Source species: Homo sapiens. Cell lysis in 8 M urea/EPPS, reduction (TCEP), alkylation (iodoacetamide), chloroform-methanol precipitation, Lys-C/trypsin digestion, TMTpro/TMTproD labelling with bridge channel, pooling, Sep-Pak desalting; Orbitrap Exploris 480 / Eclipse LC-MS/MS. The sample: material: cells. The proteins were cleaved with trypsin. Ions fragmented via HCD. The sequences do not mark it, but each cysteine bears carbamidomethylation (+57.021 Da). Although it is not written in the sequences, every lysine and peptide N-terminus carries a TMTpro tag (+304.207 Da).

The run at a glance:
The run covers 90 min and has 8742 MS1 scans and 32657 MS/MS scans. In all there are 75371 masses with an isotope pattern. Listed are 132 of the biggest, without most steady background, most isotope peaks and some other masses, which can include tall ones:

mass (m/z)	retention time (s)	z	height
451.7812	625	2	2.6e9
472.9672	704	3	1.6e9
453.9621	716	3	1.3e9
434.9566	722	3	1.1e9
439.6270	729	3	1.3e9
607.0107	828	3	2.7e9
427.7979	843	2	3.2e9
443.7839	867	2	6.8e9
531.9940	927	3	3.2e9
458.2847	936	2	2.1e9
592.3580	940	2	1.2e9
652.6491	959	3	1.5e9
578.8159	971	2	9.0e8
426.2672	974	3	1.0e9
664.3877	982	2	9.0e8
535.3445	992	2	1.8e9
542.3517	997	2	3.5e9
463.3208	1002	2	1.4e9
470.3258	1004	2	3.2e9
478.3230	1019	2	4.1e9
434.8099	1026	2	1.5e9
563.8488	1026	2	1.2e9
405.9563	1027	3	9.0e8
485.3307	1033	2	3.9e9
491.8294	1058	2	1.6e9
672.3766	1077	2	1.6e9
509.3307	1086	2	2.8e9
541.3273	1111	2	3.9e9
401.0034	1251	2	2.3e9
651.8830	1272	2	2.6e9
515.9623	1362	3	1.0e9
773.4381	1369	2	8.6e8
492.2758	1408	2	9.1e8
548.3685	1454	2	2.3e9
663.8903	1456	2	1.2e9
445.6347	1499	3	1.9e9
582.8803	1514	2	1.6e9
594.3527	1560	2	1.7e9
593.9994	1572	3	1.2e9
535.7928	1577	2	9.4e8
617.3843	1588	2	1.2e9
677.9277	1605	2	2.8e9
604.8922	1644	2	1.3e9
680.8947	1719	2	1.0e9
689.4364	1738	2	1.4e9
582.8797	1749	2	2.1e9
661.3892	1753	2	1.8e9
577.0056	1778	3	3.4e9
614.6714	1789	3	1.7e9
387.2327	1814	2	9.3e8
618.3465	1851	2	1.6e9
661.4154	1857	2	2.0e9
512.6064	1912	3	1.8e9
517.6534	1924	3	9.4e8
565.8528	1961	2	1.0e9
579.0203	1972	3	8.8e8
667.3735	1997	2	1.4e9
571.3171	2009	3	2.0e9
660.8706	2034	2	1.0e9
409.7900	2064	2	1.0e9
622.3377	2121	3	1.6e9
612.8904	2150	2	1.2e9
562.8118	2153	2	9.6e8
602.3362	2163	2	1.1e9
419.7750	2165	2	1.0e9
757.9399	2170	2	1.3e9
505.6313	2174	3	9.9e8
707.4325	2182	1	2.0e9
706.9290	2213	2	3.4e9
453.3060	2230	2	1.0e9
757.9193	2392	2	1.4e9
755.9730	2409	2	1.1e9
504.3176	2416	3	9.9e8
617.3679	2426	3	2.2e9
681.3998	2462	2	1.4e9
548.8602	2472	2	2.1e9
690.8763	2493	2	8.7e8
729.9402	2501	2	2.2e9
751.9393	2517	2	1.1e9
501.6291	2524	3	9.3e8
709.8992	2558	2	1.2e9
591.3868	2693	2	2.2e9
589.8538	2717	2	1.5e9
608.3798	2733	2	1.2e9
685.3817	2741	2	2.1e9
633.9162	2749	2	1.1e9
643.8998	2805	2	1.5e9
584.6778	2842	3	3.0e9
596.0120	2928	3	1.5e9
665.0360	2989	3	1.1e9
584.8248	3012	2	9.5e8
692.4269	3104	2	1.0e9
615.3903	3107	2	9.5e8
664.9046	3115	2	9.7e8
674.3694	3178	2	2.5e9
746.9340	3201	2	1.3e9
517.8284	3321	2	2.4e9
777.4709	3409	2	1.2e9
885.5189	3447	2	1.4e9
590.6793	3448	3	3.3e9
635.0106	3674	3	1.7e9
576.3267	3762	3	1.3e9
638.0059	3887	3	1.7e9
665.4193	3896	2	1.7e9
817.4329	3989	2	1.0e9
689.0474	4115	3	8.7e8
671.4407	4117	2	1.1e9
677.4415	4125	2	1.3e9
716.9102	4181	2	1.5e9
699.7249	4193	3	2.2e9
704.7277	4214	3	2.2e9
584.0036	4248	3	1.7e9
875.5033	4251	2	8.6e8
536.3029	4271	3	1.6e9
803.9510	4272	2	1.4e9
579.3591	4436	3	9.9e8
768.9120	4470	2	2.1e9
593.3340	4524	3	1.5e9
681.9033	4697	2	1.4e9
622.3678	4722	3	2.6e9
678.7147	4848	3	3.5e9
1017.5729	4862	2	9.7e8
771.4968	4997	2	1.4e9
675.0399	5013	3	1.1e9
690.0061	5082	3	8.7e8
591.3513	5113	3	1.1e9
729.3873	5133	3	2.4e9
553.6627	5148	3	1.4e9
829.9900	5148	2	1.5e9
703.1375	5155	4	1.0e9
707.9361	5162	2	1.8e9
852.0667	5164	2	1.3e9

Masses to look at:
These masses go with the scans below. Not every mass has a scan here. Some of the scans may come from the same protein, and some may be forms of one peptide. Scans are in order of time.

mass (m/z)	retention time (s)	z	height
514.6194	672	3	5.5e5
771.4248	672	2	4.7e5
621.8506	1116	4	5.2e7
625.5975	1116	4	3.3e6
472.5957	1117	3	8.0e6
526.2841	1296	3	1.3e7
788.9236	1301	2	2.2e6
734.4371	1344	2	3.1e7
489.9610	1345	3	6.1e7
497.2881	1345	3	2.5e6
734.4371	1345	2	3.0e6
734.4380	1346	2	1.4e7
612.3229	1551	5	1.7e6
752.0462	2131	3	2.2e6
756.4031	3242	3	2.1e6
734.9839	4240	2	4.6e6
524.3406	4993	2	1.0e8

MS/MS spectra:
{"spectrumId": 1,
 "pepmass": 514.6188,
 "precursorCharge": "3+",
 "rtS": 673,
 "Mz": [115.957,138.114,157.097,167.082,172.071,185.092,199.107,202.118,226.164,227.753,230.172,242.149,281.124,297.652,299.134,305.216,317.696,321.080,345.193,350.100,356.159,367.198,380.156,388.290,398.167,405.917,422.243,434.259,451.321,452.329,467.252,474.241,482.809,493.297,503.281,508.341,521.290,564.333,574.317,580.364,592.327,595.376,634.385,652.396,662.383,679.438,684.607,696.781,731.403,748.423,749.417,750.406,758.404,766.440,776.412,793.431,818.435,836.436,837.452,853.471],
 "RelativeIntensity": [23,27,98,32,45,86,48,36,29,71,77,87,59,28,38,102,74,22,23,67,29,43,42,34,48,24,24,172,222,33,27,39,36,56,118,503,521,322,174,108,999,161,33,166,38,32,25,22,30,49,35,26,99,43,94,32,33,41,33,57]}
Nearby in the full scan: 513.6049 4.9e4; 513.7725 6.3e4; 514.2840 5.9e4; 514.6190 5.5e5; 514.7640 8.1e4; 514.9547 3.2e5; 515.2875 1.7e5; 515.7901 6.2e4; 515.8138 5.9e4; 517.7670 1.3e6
Explained peaks:
- 157.097: int PS-CO
- 167.082: int PS-H2O
- 172.071: int NG
- 185.092: int PS
- 226.164: y1^2
- 281.124: int PSN-H2O
- 299.134: int PSN
- 305.216: whole tag
- 317.696: y4-H2O^2
- 356.159: int PSNG
- 434.259: b1
- 451.321: y1
- 467.252: y7-NH3^2
- 493.297: a2
- 503.281: b2-H2O
- 508.341: y2
- 521.290: b2
- 564.333: a3
- 574.317: b3-H2O
- 592.327: b3
- 595.376: y3
- 634.385: y4-H2O
- 652.396: y4
- 748.423: y5-H2O
- 749.417: y5-NH3
- 758.404: b5-H2O
- 766.440: y5
- 776.412: b5
- 853.471: y6
Possible identities:
1. ESAPSNGSGK: 0.99
Protein: DNA topoisomerase 2-binding protein 1 (TOPBP1, Q92547)

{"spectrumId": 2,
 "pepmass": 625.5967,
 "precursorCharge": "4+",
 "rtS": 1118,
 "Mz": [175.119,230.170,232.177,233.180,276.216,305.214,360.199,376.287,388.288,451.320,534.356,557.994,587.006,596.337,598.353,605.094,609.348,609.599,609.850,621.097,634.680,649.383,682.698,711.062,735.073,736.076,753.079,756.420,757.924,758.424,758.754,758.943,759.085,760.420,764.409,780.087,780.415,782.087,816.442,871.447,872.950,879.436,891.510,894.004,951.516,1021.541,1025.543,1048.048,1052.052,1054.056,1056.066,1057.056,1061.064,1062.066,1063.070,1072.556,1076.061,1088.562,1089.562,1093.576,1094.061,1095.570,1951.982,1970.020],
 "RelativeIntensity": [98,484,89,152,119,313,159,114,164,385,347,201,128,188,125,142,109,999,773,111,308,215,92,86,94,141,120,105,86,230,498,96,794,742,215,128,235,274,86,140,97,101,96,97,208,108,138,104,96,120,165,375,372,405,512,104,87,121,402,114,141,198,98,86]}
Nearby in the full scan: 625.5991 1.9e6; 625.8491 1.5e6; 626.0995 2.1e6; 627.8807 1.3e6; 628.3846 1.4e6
Explained peaks:
- 305.214: whole tag
- 451.320: y1
- 534.356: y2-CH4SO
- 557.994: b6^3
- 596.337: b7^3
- 598.353: y2
- 609.599: p-CH4SO^4
- 609.850: p-CH4SO^4 M+1
- 621.097: p-H2O^4
- 634.680: b8^3
- 649.383: y3-CH4SO
- 764.409: y4-CH4SO
- 879.436: y5-CH4SO
- 894.004: b7^2
- 951.516: b8^2
Possible identities:
1. KKEEEDDDM[Oxidation]K: 0.90
Protein: Charged multivesicular body protein 4b (CHMP4B, Q9H444)

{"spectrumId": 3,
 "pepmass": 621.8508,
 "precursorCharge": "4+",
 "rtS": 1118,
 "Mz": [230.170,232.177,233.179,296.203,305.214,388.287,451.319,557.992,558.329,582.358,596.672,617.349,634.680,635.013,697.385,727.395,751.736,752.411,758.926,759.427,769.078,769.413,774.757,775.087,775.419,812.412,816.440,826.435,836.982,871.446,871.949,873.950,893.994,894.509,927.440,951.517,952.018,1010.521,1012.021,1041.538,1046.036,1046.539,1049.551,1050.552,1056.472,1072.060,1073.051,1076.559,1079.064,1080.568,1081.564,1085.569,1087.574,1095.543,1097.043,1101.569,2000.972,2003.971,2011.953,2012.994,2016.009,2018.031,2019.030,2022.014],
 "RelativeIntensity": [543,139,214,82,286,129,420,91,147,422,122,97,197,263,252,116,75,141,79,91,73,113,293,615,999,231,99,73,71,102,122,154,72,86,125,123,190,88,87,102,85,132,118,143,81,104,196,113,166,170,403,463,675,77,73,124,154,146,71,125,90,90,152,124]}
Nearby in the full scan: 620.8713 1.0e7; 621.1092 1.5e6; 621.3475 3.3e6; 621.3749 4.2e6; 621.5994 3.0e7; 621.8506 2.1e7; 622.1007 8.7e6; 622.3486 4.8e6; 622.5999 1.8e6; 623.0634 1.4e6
Explained peaks:
- 305.214: whole tag
- 451.319: y1
- 557.992: b6^3
- 558.329: b6^3 M+1
- 582.358: y2
- 617.349: p-NH3^4
- 634.680: b8^3
- 635.013: b8^3 M+1
- 697.385: y3
- 812.412: y4
- 893.994: b7^2
- 927.440: y5
- 951.517: b8^2
- 952.018: b8^2 M+1
- 1056.472: y6
Possible identities:
1. KKEEEDDDMK picked at isotope +1: 0.99
Protein: Charged multivesicular body protein 4b (CHMP4B, Q9H444)

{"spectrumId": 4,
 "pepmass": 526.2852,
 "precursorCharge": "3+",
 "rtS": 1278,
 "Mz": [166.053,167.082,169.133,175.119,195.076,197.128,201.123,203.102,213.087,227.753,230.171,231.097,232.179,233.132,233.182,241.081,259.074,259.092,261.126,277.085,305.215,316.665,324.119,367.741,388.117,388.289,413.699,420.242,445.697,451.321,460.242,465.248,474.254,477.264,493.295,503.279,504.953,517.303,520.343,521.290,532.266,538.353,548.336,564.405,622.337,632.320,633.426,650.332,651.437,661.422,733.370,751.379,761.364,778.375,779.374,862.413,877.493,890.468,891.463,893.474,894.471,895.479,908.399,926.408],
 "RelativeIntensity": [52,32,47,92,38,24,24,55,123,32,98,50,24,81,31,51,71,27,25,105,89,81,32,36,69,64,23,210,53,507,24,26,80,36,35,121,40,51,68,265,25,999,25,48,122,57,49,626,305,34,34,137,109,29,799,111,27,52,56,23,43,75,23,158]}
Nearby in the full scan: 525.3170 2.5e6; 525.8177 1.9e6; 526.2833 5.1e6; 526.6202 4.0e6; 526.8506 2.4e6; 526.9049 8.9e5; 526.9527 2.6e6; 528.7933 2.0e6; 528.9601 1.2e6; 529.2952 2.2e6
Explained peaks:
- 201.123: int LS
- 203.102: int TE-CO
- 213.087: int TE-H2O
- 231.097: int TE
- 233.132: int M[Oxidation]L-CO
- 241.081: int EE-H2O
- 259.074: int EM[Oxidation]-H2O
- 259.092: int EE
- 261.126: int M[Oxidation]L
- 277.085: int EM[Oxidation]
- 305.215: whole tag
- 420.242: b1
- 451.321: y1
- 493.295: a2
- 503.279: b2-H2O
- 504.953: p-CH4SO^3
- 520.343: y2-H2O
- 521.290: b2
- 538.353: y2
- 622.337: a3
- 632.320: b3-H2O
- 633.426: y3-H2O
- 650.332: b3
- 651.437: y3
- 751.379: a4
- 761.364: b4-H2O
- 779.374: b4
- 862.413: b5-CH4SO
- 908.399: b5-H2O
- 926.408: b5
Possible identities:
1. DTEEM[Oxidation]LSK: 0.99
Protein: Charged multivesicular body protein 4b (CHMP4B, Q9H444)

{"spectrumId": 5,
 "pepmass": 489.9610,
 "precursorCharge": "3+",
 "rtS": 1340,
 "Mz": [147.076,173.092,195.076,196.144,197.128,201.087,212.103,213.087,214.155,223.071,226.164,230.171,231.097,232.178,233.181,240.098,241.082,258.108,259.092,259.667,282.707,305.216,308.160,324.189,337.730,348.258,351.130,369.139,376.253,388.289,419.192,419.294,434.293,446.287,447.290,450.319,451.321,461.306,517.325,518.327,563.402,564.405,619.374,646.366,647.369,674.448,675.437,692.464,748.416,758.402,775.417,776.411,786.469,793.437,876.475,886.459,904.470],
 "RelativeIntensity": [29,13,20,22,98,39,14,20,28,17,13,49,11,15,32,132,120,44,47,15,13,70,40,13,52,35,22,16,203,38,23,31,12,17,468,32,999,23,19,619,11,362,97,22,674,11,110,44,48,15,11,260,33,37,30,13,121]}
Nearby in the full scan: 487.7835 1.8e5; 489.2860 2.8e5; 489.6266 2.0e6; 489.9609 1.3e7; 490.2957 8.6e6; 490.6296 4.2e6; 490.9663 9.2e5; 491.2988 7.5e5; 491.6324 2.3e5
Explained peaks:
- 173.092: int AE-CO
- 201.087: int AE
- 226.164: y1^2
- 231.097: int EE-CO
- 240.098: int EQ-H2O
- 241.082: int EE-H2O
- 258.108: int EQ
- 259.092: int EE
- 282.707: y2^2
- 305.216: whole tag
- 348.258: a1
- 376.253: b1
- 419.294: a2
- 434.293: y1-NH3
- 447.290: b2
- 451.321: y1
- 518.327: b3
- 564.405: y2
- 619.374: a4
- 647.369: b4
- 674.448: y3-H2O
- 675.437: y3-NH3
- 692.464: y3
- 748.416: a5
- 758.402: b5-H2O
- 776.411: b5
- 876.475: a6
- 886.459: b6-H2O
- 904.470: b6
Possible identities:
1. AAAEEQIK: 0.99
Protein: Importin-9 (IPO9, Q96P70)

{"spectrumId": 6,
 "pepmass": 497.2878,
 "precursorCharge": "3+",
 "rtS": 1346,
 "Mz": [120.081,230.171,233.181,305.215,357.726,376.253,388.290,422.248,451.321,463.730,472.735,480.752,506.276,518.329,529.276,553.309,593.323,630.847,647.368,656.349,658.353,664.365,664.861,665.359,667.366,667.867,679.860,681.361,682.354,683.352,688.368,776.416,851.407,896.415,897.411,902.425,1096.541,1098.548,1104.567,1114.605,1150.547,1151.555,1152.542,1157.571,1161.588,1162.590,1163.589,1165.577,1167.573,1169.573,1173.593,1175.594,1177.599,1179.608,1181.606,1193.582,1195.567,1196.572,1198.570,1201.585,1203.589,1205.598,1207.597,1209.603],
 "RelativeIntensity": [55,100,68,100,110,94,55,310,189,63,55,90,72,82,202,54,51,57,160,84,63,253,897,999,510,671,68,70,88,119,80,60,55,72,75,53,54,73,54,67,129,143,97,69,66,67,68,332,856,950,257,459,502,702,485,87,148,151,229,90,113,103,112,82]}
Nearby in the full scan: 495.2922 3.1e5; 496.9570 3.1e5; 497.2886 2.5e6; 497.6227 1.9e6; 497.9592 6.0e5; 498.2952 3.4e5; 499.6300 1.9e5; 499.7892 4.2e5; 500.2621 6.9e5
Explained peaks: no assignments
Possible identities: no peptide assigned

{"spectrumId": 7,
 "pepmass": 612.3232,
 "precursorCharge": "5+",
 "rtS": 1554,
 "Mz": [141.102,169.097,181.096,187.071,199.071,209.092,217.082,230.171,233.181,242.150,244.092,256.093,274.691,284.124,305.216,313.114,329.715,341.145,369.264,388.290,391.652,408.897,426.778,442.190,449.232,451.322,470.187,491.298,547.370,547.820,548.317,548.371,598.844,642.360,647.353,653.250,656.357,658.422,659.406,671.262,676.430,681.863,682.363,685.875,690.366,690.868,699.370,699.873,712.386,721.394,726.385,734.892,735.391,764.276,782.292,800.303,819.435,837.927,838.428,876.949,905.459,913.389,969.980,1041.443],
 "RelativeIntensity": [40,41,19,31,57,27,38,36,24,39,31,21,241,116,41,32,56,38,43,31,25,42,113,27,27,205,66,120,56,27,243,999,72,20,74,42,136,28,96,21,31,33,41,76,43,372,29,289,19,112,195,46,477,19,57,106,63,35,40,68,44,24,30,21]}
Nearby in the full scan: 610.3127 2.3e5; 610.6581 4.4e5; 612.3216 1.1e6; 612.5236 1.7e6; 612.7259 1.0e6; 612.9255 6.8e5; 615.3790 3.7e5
Explained peaks:
- 141.102: int AP-CO
- 169.097: int AP
- 187.071: int AD
- 199.071: int ES-H2O
- 217.082: int ES
- 242.150: int LQ
- 244.092: int EN
- 274.691: y2^2
- 284.124: int PAD
- 305.216: whole tag
- 341.145: int PADG
- 369.264: b1^2
- 426.778: b2^2
- 451.322: y1
- 470.187: int PADGE
- 491.298: b3^2
- 548.317: b4^2
- 548.371: y2
- 647.353: b6-H2O^2
- 656.357: b6^2
- 658.422: y3-H2O
- 659.406: y3-NH3
- 676.430: y3
- 690.868: b7-H2O^2
- 699.873: b7^2
- 726.385: b8-H2O^2
- 735.391: b8^2
- 819.435: b10^2
- 876.949: b11^2
- 905.459: b12^2
- 969.980: b13^2
Possible identities:
1. KDENESSAPADGEGGSELQPK: 0.99
Protein: Telomeric repeat-binding factor 2 (TERF2, Q15554)

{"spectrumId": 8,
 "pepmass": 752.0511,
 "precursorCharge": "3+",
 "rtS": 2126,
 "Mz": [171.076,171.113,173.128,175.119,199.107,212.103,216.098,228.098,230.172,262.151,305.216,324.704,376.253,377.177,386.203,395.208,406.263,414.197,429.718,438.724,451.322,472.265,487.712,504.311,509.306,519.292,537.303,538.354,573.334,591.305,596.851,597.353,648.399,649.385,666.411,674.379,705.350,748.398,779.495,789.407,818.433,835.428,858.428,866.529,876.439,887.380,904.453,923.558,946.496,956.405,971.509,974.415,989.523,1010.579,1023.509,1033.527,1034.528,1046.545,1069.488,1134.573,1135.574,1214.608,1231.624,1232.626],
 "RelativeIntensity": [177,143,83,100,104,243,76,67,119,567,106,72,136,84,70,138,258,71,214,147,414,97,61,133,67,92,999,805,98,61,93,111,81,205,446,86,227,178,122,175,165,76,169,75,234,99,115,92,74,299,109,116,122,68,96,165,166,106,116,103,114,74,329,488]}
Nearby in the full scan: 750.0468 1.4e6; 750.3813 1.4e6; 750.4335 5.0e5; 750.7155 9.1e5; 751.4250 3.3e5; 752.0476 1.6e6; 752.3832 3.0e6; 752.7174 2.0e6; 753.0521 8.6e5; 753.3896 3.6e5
Explained peaks:
- 175.119: y1
- 262.151: y2
- 305.216: whole tag
- 377.177: y3
- 406.263: b1
- 414.197: int PTSQ
- 509.306: a2
- 519.292: b2-H2O
- 537.303: b2
- 591.305: y5
- 705.350: y6
- 748.398: b4
- 818.433: y7
- 835.428: b5
- 904.453: b6-H2O
- 946.496: y8
- 1023.509: b7
- 1033.527: y9
- 1034.528: y9 M+1
- 1134.573: y10
- 1135.574: y10 M+1
- 1214.608: y11-NH3
- 1231.624: y11
- 1232.626: y11 M+1
Possible identities:
1. TMPNSSTPTSQINTIDSR: 0.99
Protein: DNA topoisomerase 2-binding protein 1 (TOPBP1, Q92547)

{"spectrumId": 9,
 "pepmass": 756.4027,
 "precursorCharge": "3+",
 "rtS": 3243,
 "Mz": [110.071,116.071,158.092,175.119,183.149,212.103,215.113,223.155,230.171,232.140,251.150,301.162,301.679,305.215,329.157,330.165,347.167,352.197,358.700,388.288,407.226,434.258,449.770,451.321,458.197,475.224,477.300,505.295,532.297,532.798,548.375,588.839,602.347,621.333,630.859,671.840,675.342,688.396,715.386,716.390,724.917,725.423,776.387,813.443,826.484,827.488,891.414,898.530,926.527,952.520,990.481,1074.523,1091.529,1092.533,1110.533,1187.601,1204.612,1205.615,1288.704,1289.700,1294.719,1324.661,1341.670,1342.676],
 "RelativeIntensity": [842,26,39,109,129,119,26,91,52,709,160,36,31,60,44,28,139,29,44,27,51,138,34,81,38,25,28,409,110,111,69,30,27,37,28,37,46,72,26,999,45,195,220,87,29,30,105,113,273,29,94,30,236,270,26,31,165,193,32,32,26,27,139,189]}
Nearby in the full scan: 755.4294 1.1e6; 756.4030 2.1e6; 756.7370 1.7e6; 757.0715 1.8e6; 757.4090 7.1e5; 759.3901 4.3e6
Explained peaks:
- 110.071: immonium H
- 158.092: y1-NH3
- 175.119: y1
- 212.103: int PN
- 215.113: y2-NH3
- 223.155: int IH-CO
- 232.140: y2
- 251.150: int IH
- 305.215: whole tag
- 329.157: y3-H2O
- 347.167: y3
- 352.197: int HLT
- 434.258: b1
- 458.197: y4-NH3
- 475.224: y4
- 477.300: a2
- 505.295: b2
- 532.297: b7^2
- 532.798: b7^2 M+1
- 588.839: b8^2
- 602.347: b3
- 675.342: y6
- 688.396: a4
- 716.390: b4
- 776.387: y7
- 813.443: b5
- 891.414: y8
- 898.530: a6
- 926.527: b6
- 990.481: y9
- 1091.529: y10
- 1092.533: y10 M+1
- 1187.601: y11-NH3
- 1204.612: y11
- 1205.615: y11 M+1
- 1324.661: y12-NH3
- 1341.670: y12
- 1342.676: y12 M+1
Possible identities:
1. EAPNPIHLTVDTSLQN[Deamidated]GR: 0.99
Protein: Eukaryotic translation initiation factor 3 subunit F (EIF3F, O00303)

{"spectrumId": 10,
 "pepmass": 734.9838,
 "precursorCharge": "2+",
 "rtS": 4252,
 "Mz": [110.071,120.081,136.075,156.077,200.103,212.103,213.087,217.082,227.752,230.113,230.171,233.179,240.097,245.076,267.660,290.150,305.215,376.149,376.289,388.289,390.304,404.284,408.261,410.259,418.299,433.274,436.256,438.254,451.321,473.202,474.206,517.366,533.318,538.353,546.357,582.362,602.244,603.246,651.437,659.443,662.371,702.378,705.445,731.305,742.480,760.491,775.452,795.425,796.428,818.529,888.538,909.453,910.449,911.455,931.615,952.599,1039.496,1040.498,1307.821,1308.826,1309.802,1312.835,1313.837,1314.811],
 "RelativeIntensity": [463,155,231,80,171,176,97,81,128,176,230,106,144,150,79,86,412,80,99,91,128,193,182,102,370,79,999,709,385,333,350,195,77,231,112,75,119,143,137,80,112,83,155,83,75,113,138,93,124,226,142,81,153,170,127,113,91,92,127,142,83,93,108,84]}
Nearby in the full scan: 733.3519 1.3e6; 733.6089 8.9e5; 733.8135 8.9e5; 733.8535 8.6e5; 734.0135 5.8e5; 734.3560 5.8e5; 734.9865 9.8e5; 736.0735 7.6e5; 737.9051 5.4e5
Explained peaks:
- 305.215: whole tag
- 390.304: a1
- 418.299: b1
- 451.321: y1
- 517.366: b2
- 538.353: y2
- 651.437: y3
- 705.445: b4
- 818.529: b5
- 931.615: b6
- 952.599: y6
Possible identities:
1. LVSTLISK: 0.99
Protein: Importin-9 (IPO9, Q96P70)

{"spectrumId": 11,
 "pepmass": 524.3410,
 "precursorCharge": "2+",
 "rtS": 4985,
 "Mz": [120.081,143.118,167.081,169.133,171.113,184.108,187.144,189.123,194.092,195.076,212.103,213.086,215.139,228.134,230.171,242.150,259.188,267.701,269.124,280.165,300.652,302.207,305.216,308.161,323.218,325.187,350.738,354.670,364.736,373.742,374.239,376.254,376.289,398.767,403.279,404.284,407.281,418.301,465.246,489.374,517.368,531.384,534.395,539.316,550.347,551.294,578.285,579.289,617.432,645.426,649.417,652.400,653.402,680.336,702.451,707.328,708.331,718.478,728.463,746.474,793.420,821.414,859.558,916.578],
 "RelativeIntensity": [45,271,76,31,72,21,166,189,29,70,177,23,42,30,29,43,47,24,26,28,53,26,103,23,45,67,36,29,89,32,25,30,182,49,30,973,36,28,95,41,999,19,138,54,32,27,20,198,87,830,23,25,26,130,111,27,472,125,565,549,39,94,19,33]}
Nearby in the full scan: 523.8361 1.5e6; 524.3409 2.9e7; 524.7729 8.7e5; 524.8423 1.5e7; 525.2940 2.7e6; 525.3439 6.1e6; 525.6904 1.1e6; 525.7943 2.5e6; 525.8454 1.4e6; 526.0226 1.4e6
Explained peaks:
- 171.113: y2-H2O
- 187.144: int TI-CO
- 189.123: y2
- 215.139: int TI
- 242.150: int LQ
- 302.207: y3
- 305.216: whole tag
- 376.289: a1
- 404.284: b1
- 489.374: a2
- 517.368: b2
- 617.432: a3
- 645.426: b3
- 718.478: a4
- 728.463: b4-H2O
- 746.474: b4
- 859.558: b5
- 916.578: b6
Possible identities:
1. VLQTIGI: 0.90
2. VLQTLGL: 0.05
Protein: Importin-9 (IPO9, Q96P70) (or a close relative)

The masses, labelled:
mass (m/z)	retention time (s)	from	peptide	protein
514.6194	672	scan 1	ESAPSNGSGK	TOPBP1
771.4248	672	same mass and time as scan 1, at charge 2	ESAPSNGSGK	TOPBP1
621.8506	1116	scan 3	KKEEEDDDMK picked at isotope +1	CHMP4B
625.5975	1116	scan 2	KKEEEDDDM[Oxidation]K	CHMP4B
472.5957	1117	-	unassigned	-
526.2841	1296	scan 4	DTEEM[Oxidation]LSK	CHMP4B
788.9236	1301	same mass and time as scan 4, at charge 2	DTEEM[Oxidation]LSK	CHMP4B
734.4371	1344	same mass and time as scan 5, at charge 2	AAAEEQIK	IPO9
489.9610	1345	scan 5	AAAEEQIK	IPO9
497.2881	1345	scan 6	unassigned	-
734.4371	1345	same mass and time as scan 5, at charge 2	AAAEEQIK	IPO9
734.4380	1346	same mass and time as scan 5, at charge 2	AAAEEQIK	IPO9
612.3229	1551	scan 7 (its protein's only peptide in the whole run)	KDENESSAPADGEGGSELQPK	TERF2 (rests on one peptide)
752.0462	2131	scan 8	TMPNSSTPTSQINTIDSR	TOPBP1
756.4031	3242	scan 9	EAPNPIHLTVDTSLQN[Deamidated]GR	EIF3F
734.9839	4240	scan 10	LVSTLISK	IPO9
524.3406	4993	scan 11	VLQTIGI	IPO9 (or a close relative)

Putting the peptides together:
- Scans 1 and 8: 2 peptides of DNA topoisomerase 2-binding protein 1 (TOPBP1, Q92547). These scans cover residues 292-309 and 1045-1054 of its 1522 residues.
- Scans 2, 3 and 4: 2 peptides of Charged multivesicular body protein 4b (CHMP4B, Q9H444). These scans cover residues 31-38 and 206-215 of its 224 residues.
- Scans 5, 10 and 11: 3 peptides of Importin-9 (IPO9, Q96P70). These scans cover residues 41-48, 766-773 and 1035-1041 of its 1041 residues. 1 of the peptides could also come from a close relative.